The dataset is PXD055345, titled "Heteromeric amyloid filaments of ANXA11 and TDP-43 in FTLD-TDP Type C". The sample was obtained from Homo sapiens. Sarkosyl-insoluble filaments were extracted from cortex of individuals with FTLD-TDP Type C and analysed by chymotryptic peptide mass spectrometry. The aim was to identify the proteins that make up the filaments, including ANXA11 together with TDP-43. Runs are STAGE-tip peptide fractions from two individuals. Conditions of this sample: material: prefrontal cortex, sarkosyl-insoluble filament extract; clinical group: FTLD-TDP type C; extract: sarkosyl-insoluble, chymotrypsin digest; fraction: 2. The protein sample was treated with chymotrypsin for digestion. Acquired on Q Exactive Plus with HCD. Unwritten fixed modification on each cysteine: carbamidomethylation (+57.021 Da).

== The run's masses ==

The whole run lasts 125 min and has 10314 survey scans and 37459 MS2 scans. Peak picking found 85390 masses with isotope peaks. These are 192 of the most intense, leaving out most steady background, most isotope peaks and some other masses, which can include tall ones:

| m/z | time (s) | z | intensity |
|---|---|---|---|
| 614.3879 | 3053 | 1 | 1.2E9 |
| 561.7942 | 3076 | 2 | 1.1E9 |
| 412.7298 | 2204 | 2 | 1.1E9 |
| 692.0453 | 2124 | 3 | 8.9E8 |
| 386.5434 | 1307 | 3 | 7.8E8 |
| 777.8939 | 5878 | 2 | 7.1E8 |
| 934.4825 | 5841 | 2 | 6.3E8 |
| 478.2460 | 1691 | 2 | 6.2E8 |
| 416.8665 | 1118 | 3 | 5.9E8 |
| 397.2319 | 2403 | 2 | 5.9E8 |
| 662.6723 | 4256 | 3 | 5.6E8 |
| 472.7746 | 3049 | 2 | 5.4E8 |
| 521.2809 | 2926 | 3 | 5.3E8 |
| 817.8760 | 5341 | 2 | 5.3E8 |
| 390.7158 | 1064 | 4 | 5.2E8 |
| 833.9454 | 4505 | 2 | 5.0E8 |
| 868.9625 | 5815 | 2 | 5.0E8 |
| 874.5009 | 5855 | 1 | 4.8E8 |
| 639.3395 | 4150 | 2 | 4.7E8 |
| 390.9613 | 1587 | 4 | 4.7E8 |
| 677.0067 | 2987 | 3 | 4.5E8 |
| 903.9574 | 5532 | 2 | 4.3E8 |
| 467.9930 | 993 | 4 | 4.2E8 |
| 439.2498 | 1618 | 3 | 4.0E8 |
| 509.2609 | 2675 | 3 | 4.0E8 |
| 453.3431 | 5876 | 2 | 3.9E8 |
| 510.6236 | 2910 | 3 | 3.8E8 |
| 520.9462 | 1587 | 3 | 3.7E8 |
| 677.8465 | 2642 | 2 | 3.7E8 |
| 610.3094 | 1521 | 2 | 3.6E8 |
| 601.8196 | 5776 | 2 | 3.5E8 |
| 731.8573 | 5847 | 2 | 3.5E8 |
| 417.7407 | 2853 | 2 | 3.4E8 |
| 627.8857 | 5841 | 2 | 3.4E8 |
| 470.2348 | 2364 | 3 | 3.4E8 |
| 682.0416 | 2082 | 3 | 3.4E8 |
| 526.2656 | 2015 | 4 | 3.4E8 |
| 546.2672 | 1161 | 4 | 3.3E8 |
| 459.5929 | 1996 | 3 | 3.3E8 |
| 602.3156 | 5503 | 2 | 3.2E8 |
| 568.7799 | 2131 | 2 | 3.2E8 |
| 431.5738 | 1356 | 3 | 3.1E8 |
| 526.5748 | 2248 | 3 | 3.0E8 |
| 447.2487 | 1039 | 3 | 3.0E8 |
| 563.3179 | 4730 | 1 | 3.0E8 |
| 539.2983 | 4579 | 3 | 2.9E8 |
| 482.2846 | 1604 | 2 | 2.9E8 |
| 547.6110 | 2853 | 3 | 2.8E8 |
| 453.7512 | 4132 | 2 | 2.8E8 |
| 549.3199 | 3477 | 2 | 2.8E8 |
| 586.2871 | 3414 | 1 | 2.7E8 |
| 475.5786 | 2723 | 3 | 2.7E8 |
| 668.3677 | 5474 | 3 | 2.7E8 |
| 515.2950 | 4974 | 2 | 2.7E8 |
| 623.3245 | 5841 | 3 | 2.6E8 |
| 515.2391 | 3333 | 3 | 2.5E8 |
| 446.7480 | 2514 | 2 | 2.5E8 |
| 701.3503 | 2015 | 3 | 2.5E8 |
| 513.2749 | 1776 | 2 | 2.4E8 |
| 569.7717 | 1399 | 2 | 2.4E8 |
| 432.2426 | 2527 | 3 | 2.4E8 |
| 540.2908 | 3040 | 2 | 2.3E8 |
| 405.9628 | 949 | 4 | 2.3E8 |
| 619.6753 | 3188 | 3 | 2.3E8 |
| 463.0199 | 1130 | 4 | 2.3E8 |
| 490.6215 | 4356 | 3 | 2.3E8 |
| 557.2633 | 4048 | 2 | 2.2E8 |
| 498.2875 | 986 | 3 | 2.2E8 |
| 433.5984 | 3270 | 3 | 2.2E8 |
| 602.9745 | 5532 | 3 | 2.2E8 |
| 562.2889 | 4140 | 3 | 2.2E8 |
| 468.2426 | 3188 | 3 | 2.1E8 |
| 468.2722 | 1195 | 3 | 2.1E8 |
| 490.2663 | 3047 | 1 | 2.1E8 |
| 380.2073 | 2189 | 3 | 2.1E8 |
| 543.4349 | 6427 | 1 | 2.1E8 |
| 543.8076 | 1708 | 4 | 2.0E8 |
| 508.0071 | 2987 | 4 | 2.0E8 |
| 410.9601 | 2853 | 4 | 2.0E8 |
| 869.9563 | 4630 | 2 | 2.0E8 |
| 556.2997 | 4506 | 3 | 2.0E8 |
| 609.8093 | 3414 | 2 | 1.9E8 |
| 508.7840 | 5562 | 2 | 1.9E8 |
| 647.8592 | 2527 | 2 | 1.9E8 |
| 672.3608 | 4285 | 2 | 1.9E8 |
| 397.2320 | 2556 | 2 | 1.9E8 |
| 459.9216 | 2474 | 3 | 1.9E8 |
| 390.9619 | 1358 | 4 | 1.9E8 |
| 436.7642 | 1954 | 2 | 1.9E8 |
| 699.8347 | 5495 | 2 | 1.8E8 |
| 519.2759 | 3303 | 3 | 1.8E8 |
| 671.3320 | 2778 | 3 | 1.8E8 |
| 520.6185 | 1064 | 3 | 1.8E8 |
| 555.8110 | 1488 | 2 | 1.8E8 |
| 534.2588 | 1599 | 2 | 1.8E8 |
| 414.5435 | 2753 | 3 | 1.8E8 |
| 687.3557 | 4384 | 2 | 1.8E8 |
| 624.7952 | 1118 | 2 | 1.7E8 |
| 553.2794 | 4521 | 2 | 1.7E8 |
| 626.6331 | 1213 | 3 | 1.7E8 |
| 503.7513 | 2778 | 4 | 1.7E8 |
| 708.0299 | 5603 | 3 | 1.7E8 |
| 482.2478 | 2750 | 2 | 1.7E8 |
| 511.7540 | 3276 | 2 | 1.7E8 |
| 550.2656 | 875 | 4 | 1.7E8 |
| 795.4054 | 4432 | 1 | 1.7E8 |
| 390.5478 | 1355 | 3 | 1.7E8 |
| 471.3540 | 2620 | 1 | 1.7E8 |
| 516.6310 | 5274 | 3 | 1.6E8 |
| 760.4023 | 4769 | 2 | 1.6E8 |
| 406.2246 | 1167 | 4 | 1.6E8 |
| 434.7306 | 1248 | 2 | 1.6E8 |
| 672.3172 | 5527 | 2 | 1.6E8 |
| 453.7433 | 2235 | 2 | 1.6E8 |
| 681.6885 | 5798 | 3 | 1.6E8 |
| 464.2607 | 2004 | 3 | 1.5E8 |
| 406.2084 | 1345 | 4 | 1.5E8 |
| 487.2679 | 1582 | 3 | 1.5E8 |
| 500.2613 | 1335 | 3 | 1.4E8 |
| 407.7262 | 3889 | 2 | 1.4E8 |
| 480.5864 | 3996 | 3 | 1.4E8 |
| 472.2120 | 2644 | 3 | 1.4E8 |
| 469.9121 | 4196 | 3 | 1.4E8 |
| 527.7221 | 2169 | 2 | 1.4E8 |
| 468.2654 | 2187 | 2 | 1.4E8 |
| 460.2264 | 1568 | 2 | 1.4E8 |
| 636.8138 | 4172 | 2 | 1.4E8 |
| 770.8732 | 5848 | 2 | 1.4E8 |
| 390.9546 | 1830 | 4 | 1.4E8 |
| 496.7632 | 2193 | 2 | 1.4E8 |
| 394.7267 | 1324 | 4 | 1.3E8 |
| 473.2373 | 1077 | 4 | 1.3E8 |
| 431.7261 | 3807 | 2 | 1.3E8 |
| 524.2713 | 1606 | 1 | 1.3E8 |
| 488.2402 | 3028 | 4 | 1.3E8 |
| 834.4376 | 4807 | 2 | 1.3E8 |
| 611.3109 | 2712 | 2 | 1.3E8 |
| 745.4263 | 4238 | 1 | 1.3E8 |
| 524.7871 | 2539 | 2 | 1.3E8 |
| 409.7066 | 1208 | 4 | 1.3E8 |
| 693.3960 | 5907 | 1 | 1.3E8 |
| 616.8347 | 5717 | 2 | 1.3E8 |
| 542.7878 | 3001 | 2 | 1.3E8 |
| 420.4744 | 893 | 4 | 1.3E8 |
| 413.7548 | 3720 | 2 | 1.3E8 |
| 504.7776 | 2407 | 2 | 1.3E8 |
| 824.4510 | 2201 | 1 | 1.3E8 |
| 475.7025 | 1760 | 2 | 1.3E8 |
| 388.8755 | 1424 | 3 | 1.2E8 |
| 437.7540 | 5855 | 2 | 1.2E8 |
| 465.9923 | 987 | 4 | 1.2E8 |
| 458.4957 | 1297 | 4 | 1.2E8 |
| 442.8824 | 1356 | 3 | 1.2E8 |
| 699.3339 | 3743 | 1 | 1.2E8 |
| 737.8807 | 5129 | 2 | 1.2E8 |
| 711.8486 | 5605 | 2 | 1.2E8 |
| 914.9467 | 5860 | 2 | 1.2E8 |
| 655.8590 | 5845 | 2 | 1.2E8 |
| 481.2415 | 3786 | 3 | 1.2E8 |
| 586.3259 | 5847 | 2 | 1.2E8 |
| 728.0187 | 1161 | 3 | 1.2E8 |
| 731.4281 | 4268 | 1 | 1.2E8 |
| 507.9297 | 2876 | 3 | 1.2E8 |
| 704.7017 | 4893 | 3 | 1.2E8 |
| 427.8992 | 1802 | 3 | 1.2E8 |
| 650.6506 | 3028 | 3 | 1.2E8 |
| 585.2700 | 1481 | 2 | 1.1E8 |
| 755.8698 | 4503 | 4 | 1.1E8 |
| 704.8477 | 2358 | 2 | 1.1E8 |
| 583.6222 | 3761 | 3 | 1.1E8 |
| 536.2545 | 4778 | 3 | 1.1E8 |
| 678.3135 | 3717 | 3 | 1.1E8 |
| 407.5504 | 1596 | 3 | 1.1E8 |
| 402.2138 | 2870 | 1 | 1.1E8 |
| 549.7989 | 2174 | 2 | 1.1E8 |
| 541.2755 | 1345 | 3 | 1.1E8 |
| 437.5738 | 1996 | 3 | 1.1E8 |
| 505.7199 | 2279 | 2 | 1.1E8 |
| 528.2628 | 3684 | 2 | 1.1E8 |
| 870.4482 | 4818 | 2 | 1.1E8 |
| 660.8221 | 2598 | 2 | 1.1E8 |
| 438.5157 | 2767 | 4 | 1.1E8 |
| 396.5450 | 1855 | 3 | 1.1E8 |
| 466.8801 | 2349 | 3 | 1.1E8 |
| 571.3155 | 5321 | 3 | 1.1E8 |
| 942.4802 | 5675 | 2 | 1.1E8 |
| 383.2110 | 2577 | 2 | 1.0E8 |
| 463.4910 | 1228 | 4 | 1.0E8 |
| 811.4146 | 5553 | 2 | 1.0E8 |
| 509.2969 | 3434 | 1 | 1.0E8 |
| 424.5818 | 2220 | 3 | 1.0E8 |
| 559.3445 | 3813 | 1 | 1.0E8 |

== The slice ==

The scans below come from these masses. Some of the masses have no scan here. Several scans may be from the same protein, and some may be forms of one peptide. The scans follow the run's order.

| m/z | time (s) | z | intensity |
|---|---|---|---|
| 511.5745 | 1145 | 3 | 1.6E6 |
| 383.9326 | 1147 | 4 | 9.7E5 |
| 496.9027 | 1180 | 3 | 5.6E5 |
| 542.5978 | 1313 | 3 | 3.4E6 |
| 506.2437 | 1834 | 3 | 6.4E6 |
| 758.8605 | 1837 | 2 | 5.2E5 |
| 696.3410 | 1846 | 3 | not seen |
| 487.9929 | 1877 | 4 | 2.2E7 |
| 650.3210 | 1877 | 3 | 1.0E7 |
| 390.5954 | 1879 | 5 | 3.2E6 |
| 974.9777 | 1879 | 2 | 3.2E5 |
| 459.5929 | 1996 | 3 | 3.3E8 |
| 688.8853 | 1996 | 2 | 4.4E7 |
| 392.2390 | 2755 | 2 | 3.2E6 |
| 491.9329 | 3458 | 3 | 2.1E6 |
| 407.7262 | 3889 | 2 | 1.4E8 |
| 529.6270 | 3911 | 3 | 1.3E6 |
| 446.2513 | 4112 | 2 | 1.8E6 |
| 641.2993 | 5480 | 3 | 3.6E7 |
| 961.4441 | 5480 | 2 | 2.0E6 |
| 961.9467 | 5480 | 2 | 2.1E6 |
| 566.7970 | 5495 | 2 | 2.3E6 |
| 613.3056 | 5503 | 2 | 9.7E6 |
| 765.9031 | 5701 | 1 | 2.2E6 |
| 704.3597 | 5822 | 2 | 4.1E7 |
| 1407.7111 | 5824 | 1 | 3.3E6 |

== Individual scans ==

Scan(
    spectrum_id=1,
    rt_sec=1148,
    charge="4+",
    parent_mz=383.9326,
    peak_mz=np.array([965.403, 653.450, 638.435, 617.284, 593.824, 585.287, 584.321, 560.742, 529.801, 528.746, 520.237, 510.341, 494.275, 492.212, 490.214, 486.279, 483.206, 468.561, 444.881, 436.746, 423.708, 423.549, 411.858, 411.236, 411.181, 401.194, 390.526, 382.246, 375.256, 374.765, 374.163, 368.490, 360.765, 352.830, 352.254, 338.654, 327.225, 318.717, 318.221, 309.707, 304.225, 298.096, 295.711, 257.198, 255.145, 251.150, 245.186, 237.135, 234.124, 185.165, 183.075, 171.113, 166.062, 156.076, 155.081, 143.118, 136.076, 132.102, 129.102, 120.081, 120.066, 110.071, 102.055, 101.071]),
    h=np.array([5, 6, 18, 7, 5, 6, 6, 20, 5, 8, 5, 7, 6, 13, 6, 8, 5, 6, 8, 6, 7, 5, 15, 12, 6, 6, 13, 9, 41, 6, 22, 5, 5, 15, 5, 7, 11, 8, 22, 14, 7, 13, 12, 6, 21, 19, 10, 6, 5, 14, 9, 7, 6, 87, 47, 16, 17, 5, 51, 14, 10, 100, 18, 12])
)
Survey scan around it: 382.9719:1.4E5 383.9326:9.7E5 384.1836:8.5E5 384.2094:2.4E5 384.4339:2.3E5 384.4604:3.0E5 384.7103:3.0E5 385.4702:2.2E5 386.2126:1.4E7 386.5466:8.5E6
Call: EAVLHCHQM(ox)GVVH - 98%
Fragment matches:
101.071  Imm-Q
102.055  a1
110.071  Imm-H
156.076  y1
183.075  b2-H2O
237.135  y2-H2O
255.145  y2
374.163  y9+++
411.181  internal LHC
411.236  y4
411.858  y10+++
444.881  y11+++
468.561  y12+++
492.212  y8++
494.275  y5-CH4SO
528.746  y9-CH4SO++
560.742  y9++
585.287  y10-CH4SO++
617.284  y10++

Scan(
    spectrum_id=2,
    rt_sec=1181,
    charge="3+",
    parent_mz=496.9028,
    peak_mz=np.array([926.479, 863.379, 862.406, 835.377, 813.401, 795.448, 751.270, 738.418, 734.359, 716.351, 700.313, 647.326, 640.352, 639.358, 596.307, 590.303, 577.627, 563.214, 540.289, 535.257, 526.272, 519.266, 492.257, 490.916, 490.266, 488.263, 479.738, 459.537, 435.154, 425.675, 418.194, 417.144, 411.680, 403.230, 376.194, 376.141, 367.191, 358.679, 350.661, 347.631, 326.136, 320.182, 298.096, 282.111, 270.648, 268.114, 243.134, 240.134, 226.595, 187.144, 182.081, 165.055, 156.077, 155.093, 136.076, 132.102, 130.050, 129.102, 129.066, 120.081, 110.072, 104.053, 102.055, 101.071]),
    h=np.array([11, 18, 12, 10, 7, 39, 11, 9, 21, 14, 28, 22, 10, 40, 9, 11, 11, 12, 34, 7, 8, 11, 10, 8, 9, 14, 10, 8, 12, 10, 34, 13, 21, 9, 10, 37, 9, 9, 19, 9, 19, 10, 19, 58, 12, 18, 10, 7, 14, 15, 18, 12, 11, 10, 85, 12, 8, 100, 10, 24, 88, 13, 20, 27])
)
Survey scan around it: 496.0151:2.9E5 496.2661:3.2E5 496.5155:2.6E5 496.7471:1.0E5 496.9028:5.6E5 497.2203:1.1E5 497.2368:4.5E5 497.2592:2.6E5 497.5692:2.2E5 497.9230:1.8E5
Call: HCHQMGVVHRDL - 99%
Fragment matches:
101.071  Imm-Q
104.053  Imm-M
110.072  Imm-H
132.102  y1
270.648  y4++
282.111  b4++
298.096  b2
320.182  y5++
347.631  b5++
376.141  b6++
403.230  y3
417.144  b3-H2O
425.675  b7++
435.154  b3
519.266  y9-NH3++
540.289  y4
563.214  b4
596.307  y10++
639.358  y5
738.418  y6
751.270  b6
795.448  y7
926.479  y8

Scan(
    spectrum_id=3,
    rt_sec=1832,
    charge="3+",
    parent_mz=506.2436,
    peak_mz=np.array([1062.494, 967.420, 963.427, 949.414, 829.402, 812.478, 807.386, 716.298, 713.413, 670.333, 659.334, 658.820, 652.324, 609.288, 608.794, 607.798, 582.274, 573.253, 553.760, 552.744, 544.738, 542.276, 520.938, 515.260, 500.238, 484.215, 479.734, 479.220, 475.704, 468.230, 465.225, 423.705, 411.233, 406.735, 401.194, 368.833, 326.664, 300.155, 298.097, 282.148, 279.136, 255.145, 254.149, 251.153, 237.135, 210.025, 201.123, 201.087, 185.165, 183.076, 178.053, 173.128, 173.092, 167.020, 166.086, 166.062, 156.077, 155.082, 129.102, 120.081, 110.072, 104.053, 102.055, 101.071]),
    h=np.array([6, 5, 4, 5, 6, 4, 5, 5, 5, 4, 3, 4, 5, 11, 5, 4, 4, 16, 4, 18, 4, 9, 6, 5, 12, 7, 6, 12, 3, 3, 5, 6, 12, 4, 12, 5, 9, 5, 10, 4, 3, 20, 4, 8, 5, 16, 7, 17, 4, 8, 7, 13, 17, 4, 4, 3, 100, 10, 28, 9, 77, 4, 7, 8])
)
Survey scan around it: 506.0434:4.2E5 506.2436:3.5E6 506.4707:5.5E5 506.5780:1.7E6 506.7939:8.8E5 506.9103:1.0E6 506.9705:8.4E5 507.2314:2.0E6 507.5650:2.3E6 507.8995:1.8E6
Relative to scan 1, this peptide measures about 15.99 Da lighter. Recurring here: scan 1's y1, y2 and y4. Shifted by that mass, divided by the ion's charge: that scan's y8++ to 484.215, y9++ to 552.744, y10++ to 609.288.
Call: EAVLHCHQMGVVH - 99%
Fragment matches:
101.071  Imm-Q
102.055  a1
104.053  Imm-M
110.072  Imm-H
156.077  y1
173.092  a2
183.076  b2-H2O
201.087  b2
237.135  y2-H2O
255.145  y2
282.148  b3-H2O
298.097  internal HC
300.155  b3
411.233  y4
475.704  y8-NH3++
479.220  b8-H2O++
484.215  y8++
500.238  precursor-H2O+++
542.276  y5
544.738  b9-H2O++
552.744  y9++
573.253  b10-H2O++
609.288  y10++
658.820  y11++
670.333  y6
807.386  y7
967.420  y8

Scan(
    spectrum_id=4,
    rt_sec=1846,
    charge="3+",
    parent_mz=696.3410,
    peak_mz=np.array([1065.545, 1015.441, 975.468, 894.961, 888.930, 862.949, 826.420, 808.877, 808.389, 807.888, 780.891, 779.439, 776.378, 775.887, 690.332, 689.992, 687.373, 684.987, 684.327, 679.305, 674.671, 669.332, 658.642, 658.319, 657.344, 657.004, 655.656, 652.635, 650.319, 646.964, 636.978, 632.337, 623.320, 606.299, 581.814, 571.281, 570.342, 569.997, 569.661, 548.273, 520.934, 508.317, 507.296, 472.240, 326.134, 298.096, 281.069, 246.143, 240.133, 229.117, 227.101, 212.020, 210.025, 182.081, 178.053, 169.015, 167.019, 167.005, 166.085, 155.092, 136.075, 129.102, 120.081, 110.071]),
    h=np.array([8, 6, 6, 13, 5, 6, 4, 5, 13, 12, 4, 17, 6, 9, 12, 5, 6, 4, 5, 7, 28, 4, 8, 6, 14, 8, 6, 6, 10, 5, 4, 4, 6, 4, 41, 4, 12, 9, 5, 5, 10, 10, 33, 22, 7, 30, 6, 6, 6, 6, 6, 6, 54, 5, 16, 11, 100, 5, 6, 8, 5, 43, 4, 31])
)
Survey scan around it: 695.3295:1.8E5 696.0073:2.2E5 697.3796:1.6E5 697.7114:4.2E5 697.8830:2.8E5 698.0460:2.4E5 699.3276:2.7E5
Call: HCHQM(ox)GVVHRDLKPENL isolated at M+1 - 75%
Fragment matches:
110.071  Imm-H
229.117  y2-NH3
246.143  y2
298.096  b2
472.240  y4
650.319  y16+++
674.671  precursor-CH4SO+++
689.992  precursor-H2O+++
690.332  precursor-NH3+++
807.888  b13++
808.389  b13++ isotope
826.420  y14++
894.961  y15++

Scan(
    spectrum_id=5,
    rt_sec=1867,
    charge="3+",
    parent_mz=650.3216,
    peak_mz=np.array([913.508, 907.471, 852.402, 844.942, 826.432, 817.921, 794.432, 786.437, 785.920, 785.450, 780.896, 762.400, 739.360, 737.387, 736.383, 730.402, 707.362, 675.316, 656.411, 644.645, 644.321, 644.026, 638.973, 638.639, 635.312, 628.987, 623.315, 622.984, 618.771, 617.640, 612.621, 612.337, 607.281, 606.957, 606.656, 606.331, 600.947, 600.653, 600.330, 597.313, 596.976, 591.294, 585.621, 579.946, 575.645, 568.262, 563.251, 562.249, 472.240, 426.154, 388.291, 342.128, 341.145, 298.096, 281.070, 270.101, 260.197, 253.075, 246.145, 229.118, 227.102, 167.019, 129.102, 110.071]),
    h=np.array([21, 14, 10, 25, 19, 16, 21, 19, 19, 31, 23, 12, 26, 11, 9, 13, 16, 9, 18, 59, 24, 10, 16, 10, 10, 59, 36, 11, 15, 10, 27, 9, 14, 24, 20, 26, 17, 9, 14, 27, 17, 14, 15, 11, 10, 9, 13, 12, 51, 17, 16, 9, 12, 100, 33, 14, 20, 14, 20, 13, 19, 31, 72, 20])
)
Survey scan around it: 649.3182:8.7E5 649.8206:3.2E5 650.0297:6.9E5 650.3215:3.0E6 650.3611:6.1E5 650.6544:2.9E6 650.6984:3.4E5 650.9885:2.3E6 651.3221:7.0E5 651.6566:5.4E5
Call: CHQM(ox)GVVHRDLKPENL - 90%
Fragment matches:
110.071  Imm-H
229.118  y2-NH3
246.145  y2
270.101  a2
298.096  b2
341.145  internal PEN
426.154  b3
472.240  y4
596.976  y15+++
597.313  y15+++ isotope
600.330  y5
618.771  b10++
628.987  precursor-CH4SO+++
644.321  precursor-H2O+++
644.645  precursor-NH3+++
675.316  b11++
730.402  y13-CH4SO++
739.360  b12++
762.400  y13++
794.432  y14-CH4SO++
817.921  y14-NH3++
826.432  y14++
852.402  b14++

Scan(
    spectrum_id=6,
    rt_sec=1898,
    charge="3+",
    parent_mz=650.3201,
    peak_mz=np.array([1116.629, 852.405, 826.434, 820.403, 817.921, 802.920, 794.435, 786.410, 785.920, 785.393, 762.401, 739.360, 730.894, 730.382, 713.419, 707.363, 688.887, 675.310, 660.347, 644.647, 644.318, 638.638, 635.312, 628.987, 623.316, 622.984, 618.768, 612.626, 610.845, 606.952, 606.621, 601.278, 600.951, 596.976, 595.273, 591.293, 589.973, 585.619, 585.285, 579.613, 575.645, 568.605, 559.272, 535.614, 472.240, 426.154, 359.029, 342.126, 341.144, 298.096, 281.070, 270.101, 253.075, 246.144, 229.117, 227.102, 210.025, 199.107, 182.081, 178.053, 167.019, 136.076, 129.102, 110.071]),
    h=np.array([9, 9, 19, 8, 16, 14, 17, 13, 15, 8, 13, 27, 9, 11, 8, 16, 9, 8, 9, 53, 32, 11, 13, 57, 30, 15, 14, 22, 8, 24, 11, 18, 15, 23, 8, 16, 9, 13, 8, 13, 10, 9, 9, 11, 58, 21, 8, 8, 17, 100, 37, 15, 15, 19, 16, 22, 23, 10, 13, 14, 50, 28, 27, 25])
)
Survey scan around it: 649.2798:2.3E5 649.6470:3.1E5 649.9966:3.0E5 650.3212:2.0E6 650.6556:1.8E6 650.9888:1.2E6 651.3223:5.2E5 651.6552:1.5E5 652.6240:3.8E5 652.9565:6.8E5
Same precursor as scan 5. Recurring here: scan 5's b11++, b12++, b14++, y2, y4, y13++, y14++ and y15+++.
Call: CHQM(ox)GVVHRDLKPENL - 99%
Fragment matches:
110.071  Imm-H
229.117  y2-NH3
246.144  y2
270.101  a2
298.096  b2
341.144  internal PEN
426.154  b3
472.240  y4
596.976  y15+++
610.845  y10++
618.768  b10++
628.987  precursor-CH4SO+++
644.318  precursor-H2O+++
644.647  precursor-NH3+++
675.310  b11++
688.887  y12++
713.419  y6
739.360  b12++
762.401  y13++
794.435  y14-CH4SO++
817.921  y14-NH3++
826.434  y14++
852.405  b14++

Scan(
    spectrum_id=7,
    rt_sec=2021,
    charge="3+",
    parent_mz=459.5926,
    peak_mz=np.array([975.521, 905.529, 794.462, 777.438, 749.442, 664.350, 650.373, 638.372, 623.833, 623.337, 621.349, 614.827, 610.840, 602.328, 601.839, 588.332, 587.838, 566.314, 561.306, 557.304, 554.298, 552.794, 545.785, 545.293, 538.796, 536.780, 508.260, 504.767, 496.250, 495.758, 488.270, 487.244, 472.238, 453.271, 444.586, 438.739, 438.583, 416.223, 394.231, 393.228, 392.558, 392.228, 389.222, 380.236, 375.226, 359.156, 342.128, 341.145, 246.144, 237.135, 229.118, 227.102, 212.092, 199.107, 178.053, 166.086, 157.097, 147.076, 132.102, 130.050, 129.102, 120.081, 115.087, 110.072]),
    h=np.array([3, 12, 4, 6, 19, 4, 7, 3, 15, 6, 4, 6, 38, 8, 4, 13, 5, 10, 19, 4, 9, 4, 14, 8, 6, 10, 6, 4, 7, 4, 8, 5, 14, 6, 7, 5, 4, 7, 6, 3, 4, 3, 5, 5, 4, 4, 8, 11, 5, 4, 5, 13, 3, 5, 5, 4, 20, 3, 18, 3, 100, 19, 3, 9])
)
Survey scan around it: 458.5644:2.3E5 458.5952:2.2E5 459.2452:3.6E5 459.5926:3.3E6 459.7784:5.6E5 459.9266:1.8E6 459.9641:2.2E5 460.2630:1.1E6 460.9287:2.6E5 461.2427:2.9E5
Compared with scan 6, the neutral mass is about 572.18 Da lighter. The peaks in common include scan 6's y2, y4 and y10++. Shifted by that mass, divided by the ion's charge: scan 6's b11++ to 389.222 (b7++ here), b12++ to 453.271 (b8++ here), b14++ to 566.314 (b10++ here).
Call: GVVHRDLKPENL - 85%; else GVVHRDLKPENI - 15%
Fragment matches for the first candidate:
110.072  Imm-H
129.102  a2
132.102  y1
157.097  b2
199.107  internal PE-CO
227.102  internal PE
229.118  y2-NH3
237.135  internal VH
246.144  y2
341.145  internal PEN
389.222  b7++
393.228  b4
453.271  b8++
472.238  y4
508.260  internal VHRD
552.794  y9-NH3++
557.304  b10-H2O++
561.306  y9++
566.314  b10++
601.839  y10-H2O++
602.328  y10-NH3++
610.840  y10++
614.827  b11-NH3++
623.337  b11++
664.350  b6
749.442  a7
777.438  b7
905.529  b8

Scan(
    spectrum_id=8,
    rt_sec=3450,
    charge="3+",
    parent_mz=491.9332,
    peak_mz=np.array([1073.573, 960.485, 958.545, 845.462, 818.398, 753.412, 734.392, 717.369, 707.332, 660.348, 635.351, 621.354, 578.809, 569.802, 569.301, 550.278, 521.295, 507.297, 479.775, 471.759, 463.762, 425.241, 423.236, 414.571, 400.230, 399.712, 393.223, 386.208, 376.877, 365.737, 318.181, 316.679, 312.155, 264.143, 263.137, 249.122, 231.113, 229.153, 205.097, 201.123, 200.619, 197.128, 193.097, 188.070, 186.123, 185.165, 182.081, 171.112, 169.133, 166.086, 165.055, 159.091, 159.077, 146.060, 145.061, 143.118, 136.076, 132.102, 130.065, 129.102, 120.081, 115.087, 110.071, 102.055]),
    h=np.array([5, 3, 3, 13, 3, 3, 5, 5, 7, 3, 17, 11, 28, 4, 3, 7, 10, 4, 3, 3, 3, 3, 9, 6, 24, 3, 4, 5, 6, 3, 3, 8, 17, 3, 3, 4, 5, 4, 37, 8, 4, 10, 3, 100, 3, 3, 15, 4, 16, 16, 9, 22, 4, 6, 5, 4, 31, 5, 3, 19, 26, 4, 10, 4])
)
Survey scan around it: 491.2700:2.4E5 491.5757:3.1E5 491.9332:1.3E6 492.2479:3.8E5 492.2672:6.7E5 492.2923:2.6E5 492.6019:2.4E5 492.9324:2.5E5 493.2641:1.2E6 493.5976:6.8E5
Call: RKDPYGKPVDIW - 50%; else RKDPYGKPVDLW - 50%
Fragment matches for the first candidate:
136.076  Imm-Y
159.091  Imm-W
200.619  b3++
205.097  y1
312.155  internal PVD
318.181  y2
400.230  b3
423.236  b7++
425.241  internal PVDI
471.759  b8++
521.295  b9++
569.802  b10-H2O++
578.809  b10++
635.351  b11++
660.348  b5
717.369  b6
845.462  b7
960.485  y8-NH3

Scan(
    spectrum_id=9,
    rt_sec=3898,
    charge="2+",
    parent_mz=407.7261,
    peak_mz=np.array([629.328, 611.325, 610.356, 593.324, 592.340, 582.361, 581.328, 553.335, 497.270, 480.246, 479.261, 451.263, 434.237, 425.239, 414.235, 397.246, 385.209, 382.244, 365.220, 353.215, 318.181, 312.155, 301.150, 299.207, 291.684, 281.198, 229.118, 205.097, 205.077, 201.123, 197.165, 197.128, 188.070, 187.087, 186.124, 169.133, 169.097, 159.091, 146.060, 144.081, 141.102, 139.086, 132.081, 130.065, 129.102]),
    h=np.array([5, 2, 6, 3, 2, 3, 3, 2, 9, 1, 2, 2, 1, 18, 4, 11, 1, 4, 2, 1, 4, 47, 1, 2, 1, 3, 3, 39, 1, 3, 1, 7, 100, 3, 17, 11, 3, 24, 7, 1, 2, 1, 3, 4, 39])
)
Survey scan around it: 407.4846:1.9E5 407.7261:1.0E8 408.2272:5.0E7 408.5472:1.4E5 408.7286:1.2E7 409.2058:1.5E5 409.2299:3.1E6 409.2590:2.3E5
Call: GKPVDIW - 35%; else GKPVDLW - 35%
Fragment matches for the first candidate:
159.091  Imm-W
169.097  b2-NH3
186.124  b2
187.087  y1-H2O
205.097  y1
312.155  internal PVD
318.181  y2
365.220  b4-NH3
382.244  b4
425.239  internal PVDI
479.261  b5-H2O
480.246  b5-NH3
497.270  b5
582.361  a6
592.340  b6-H2O
593.324  b6-NH3
610.356  b6
629.328  y5

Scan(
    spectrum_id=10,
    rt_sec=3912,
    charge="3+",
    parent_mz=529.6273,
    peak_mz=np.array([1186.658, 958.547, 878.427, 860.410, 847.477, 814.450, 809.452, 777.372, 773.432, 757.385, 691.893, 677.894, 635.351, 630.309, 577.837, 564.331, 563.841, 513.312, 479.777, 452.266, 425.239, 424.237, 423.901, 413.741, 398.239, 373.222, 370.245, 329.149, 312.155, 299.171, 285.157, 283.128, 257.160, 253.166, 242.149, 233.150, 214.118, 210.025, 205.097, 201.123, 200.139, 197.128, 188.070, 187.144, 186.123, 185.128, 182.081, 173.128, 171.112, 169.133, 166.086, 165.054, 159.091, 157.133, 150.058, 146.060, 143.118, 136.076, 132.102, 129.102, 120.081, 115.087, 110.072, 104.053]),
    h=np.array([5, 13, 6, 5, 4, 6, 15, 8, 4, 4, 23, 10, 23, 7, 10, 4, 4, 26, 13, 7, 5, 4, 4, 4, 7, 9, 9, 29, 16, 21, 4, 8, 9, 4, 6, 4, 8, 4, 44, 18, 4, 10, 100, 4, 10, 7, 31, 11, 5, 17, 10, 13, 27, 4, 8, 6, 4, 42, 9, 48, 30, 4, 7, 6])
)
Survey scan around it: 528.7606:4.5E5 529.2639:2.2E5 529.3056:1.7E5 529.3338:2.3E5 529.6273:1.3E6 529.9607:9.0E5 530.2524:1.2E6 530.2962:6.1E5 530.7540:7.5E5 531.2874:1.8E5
Call: LRKDPYGKPVDIW - 50%; else LRKDPYGKPVDLW - 50%
Fragment matches for the first candidate:
136.076  Imm-Y
159.091  Imm-W
205.097  y1
253.166  b2-NH3
257.160  b4++
312.155  internal PVD
425.239  internal PVDI
479.777  b8++
513.312  b4
577.837  b10++
635.351  b11++
691.893  b12++
773.432  b6
814.450  y7
958.547  b8

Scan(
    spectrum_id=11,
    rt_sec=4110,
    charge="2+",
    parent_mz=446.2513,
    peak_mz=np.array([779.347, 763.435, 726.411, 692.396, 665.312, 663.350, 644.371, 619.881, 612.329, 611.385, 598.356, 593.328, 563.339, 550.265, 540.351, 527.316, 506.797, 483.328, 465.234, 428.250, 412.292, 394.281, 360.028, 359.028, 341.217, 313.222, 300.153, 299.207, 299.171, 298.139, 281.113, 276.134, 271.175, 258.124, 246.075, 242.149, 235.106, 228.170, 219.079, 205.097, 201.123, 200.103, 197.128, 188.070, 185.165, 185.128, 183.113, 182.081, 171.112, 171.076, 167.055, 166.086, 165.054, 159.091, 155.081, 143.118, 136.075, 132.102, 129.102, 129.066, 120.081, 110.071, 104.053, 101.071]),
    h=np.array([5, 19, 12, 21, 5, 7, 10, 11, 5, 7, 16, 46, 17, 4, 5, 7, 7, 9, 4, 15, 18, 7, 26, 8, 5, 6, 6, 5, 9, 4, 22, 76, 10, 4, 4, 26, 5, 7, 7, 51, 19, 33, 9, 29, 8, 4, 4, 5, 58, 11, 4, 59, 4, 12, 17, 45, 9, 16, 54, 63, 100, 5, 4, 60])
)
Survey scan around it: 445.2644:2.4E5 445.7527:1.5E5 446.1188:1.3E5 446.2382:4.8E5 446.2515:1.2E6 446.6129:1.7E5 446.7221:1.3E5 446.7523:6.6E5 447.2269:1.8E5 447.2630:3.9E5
Call: GAAVKLADF - 99%
Fragment matches:
101.071  a2
120.081  Imm-F
129.066  b2
166.086  y1
200.103  b3
242.149  internal AAV
271.175  a4
281.113  y2
299.171  b4
299.207  internal AVK
300.153  internal LAD
313.222  internal KLA
412.292  internal AVKL
428.250  internal KLAD
465.234  y4
540.351  b6
593.328  y5
611.385  b7
692.396  y6
726.411  b8
763.435  y7

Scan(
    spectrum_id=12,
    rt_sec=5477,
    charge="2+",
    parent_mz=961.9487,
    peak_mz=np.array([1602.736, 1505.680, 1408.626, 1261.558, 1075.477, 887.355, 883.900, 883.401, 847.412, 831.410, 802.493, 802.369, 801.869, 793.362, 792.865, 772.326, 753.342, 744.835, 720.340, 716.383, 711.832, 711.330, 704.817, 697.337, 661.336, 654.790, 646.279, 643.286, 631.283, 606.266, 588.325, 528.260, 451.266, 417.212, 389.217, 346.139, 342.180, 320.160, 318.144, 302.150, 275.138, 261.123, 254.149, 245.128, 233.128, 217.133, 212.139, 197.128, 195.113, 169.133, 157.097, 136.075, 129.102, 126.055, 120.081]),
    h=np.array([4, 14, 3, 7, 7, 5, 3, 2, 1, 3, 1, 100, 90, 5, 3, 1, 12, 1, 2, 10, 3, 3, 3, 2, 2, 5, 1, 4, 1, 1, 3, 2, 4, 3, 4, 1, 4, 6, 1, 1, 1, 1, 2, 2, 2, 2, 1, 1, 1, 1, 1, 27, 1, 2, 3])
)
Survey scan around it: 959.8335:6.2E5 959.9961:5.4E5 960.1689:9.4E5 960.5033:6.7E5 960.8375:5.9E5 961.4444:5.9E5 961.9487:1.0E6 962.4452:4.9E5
Call: VGYPPFWDEDQHRLY isolated at M+1 - 99%
Fragment matches:
120.081  Imm-F
129.102  a2
136.075  Imm-Y
157.097  b2
195.113  internal PP
217.133  internal PF-CO
233.128  internal YP-CO
245.128  internal PF
261.123  internal YP
302.150  b3-H2O
318.144  internal GYP
320.160  b3
342.180  internal PPF
389.217  a4
417.212  b4
451.266  y3
528.260  internal PPFW
588.325  y4
631.283  y9++
643.286  internal PPFWD
661.336  b6
704.817  y10++
716.383  y5
744.835  y11-NH3++
753.342  y11++
772.326  internal PPFWDE
792.865  y12-H2O++
793.362  y12-NH3++
801.869  y12++
802.369  y12++ isotope
831.410  y6
847.412  b7
883.401  y13++
883.900  y13++ isotope
1075.477  y8
1261.558  y9
1408.626  y10
1505.680  y11
1602.736  y12

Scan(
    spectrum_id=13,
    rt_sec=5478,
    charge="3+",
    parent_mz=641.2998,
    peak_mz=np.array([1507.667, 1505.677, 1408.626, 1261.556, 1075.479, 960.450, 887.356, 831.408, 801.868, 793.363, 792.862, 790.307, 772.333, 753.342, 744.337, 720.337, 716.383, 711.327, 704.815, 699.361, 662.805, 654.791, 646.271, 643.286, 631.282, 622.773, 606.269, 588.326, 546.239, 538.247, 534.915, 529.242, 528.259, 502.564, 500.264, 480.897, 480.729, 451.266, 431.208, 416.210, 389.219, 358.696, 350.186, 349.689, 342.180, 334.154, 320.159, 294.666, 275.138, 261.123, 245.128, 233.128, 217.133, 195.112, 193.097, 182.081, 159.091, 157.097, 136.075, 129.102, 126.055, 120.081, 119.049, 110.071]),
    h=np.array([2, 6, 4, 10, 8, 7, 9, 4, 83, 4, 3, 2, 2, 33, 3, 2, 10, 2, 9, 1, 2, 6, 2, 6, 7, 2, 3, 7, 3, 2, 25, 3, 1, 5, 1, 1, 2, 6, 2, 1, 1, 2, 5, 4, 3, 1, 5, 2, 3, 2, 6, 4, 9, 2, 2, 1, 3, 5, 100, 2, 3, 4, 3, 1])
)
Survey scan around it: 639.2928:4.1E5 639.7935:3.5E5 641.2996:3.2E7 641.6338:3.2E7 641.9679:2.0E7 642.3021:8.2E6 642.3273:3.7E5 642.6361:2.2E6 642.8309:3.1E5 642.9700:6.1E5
Call: VGYPPFWDEDQHRLY - 99%
Fragment matches:
110.071  Imm-H
120.081  Imm-F
129.102  a2
136.075  Imm-Y
157.097  b2
159.091  Imm-W
182.081  y1
195.112  internal PP
217.133  internal PF-CO
233.128  internal YP-CO
245.128  internal PF
261.123  internal YP
294.666  y4++
320.159  b3
334.154  internal FW
342.180  internal PPF
350.186  y5-NH3++
358.696  y5++
416.210  y6++
431.208  internal PFW
451.266  y3
480.729  y7++
528.259  internal PPFW
529.242  y8-H2O++
534.915  y12+++
538.247  y8++
588.326  y4
622.773  y9-NH3++
631.282  y9++
643.286  internal PPFWD
699.361  y5-NH3
704.815  y10++
716.383  y5
744.337  y11-H2O++
753.342  y11++
772.333  internal PPFWDE
790.307  internal PFWDED
792.862  y12-H2O++
793.363  y12-NH3++
801.868  y12++
831.408  y6
960.450  y7
1075.479  y8
1261.556  y9
1408.626  y10
1505.677  y11

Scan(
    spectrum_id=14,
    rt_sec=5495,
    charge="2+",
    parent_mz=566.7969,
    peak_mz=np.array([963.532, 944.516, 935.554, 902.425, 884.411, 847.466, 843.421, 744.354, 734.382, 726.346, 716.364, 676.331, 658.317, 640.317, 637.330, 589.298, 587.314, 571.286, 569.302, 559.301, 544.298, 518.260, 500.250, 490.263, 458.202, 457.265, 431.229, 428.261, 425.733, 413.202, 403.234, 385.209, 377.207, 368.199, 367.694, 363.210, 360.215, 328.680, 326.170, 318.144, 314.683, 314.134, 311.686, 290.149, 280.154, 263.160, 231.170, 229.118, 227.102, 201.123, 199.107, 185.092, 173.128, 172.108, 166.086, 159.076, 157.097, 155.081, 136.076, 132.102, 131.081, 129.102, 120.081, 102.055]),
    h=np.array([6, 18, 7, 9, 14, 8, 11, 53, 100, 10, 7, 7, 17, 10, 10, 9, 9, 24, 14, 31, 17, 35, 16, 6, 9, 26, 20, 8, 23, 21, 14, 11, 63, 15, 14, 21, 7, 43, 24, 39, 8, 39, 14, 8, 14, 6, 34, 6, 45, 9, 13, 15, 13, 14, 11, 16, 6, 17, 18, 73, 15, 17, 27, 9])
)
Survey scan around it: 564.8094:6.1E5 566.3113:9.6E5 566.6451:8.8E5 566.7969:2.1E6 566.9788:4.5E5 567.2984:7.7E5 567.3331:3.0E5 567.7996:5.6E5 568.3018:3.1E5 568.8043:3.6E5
Call: GTPGYLSPEVL - 80%; else TPNYLSPEVL - 15%
Fragment matches for the first candidate:
102.055  Imm-E
131.081  a2
132.102  y1
136.076  Imm-Y
159.076  b2
231.170  y2
314.134  internal SPE
318.144  internal PGY
326.170  internal PEV
360.215  y3
413.202  internal SPEV
431.229  internal PGYL
457.265  y4
458.202  b5-H2O
518.260  internal PGYLS
544.298  y5
571.286  b6-H2O
589.298  b6
658.317  b7-H2O
676.331  b7
884.411  b9-H2O
902.425  b9

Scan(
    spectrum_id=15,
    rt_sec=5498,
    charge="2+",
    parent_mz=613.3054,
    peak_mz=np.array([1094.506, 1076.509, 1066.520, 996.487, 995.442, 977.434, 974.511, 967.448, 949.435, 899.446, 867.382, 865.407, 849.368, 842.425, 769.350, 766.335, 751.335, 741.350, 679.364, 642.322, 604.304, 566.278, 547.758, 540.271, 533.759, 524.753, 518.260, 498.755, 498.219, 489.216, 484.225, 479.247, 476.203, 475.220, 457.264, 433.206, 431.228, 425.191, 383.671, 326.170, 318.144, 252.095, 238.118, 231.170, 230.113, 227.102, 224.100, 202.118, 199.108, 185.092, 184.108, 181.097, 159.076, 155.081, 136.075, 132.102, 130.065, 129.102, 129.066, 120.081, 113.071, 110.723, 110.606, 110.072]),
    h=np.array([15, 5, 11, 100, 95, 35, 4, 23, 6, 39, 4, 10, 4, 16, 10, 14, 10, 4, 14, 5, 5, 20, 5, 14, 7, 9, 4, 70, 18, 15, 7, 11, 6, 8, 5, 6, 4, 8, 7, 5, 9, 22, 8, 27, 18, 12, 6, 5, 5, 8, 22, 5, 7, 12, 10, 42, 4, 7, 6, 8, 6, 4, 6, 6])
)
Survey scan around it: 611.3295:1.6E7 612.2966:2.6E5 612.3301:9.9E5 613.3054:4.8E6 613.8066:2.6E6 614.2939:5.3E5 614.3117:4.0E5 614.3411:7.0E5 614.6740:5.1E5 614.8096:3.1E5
Call: AGTPGYLSPEVL + a sodium ion in place of a proton (+21.982 Da) (site open) - 90%
Fragment matches:
129.066  b2
132.102  y1
136.075  Imm-Y
155.081  internal PG
159.076  internal GT
181.097  internal TP-H2O
185.092  internal SP
199.108  internal TP
202.118  a3
230.113  b3
231.170  y2
318.144  internal PGY
431.228  internal PGYL
479.247  y4
518.260  internal PGYLS
566.278  y5
604.304  precursor-H2O++
642.322  b7-H2O
679.364  y6
842.425  y7
899.446  y8
967.448  a10
977.434  b10-H2O
995.442  b10
1066.520  a11
1076.509  b11-H2O
1094.506  b11

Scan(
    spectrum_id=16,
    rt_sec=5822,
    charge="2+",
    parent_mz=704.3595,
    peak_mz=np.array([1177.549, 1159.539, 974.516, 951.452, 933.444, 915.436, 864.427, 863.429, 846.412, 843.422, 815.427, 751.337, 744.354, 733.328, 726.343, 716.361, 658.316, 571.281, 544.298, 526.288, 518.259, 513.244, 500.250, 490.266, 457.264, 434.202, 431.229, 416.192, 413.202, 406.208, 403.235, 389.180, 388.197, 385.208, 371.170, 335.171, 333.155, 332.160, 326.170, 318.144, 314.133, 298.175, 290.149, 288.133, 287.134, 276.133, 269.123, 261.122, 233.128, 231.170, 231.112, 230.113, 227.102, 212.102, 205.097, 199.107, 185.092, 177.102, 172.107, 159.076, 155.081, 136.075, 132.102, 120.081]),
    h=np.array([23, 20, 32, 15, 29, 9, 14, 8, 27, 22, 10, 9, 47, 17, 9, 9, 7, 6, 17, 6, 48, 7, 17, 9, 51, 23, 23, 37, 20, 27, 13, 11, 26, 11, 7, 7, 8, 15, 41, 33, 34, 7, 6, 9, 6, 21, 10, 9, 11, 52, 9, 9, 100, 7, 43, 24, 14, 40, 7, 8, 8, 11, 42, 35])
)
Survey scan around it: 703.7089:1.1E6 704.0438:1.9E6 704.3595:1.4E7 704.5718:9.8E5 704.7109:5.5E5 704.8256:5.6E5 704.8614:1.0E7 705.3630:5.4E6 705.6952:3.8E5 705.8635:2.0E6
Compared with scan 15, this peptide measures about 182.11 Da heavier. The peaks in common include scan 15's y1 and y2. Moved by the same mass: scan 15's b10 to 1177.549 (b12 here).
Call: GFAGTPGYLSPEVL - 99%
Fragment matches:
120.081  Imm-F
132.102  y1
136.075  Imm-Y
155.081  internal PG
159.076  internal GT
177.102  a2
185.092  internal SP
199.107  internal TP
205.097  b2
212.102  internal AGT-H2O
227.102  internal PE
230.113  internal AGT
231.170  y2
276.133  b3
298.175  internal LSP
314.133  internal SPE
318.144  internal PGY
326.170  internal PEV
333.155  b4
406.208  a5
413.202  internal SPEV
416.192  b5-H2O
431.229  internal PGYL
434.202  b5
457.264  y4
513.244  b6-H2O
518.259  internal PGYLS
526.288  y5-H2O
544.298  y5
733.328  b8-H2O
751.337  b8
846.412  b9-H2O
864.427  b9
933.444  b10-H2O
951.452  b10
974.516  y9
1159.539  b12-H2O
1177.549  b12

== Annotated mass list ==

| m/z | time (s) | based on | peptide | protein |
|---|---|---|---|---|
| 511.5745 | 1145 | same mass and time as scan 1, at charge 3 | EAVLHCHQM(ox)GVVH | CAMK2A (or a close relative) |
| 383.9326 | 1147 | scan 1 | EAVLHCHQM(ox)GVVH | CAMK2A (or a close relative) |
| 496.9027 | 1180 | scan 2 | HCHQMGVVHRDL | CAMK2A (or a close relative) |
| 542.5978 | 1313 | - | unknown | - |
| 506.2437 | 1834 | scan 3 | EAVLHCHQMGVVH | CAMK2A (or a close relative) |
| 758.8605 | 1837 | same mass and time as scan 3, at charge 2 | EAVLHCHQMGVVH | CAMK2A (or a close relative) |
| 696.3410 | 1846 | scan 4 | HCHQM(ox)GVVHRDLKPENL isolated at M+1 (uncertain) | CAMK2A (or a close relative), if the peptide is right |
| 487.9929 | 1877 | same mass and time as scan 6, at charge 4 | CHQM(ox)GVVHRDLKPENL | CAMK2A (or a close relative) |
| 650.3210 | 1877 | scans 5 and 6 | CHQM(ox)GVVHRDLKPENL | CAMK2A (or a close relative) |
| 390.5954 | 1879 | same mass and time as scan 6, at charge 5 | CHQM(ox)GVVHRDLKPENL | CAMK2A (or a close relative) |
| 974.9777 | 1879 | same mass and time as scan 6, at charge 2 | CHQM(ox)GVVHRDLKPENL | CAMK2A (or a close relative) |
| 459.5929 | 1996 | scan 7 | GVVHRDLKPENL | CAMK2A (or a close relative) |
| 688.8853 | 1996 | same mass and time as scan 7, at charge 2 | GVVHRDLKPENL | CAMK2A (or a close relative) |
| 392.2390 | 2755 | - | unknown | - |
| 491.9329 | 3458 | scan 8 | RKDPYGKPVDIW (I or L uncertain) | CAMK2A (or a close relative) |
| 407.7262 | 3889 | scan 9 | GKPVDIW (only a guess) | CAMK2A (or a close relative), if the peptide is right |
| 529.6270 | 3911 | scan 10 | LRKDPYGKPVDIW (I or L uncertain) | CAMK2A (or a close relative) |
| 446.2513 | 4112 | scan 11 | GAAVKLADF | CAMK2A (or a close relative) |
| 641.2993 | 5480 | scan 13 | VGYPPFWDEDQHRLY | CAMK2A (or a close relative) |
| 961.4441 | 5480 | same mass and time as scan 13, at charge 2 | VGYPPFWDEDQHRLY | CAMK2A (or a close relative) |
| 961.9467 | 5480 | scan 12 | VGYPPFWDEDQHRLY isolated at M+1 | CAMK2A (or a close relative) |
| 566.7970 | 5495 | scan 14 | GTPGYLSPEVL (uncertain) | CAMK2A (or a close relative), if the peptide is right |
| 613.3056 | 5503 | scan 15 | AGTPGYLSPEVL with a sodium ion in place of a proton (+21.982 Da); the site is not settled | CAMK2A (or a close relative) |
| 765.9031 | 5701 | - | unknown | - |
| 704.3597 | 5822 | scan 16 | GFAGTPGYLSPEVL | CAMK2A (or a close relative) |
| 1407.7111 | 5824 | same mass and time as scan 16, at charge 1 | GFAGTPGYLSPEVL | CAMK2A (or a close relative) |

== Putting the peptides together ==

- Scans 1, 2, 3, 5, 6, 7, 8, 10, 11, 12, 13, 15 and 16: 10 peptides of Calcium/calmodulin-dependent protein kinase type II subunit alpha (CAMK2A, Q9UQM7). These scans cover residues 121-141, 149-157, 172-197 and 208-222 of its 478 residues. Each could also come from a close relative. Scans 4, 9 and 14 may belong here too.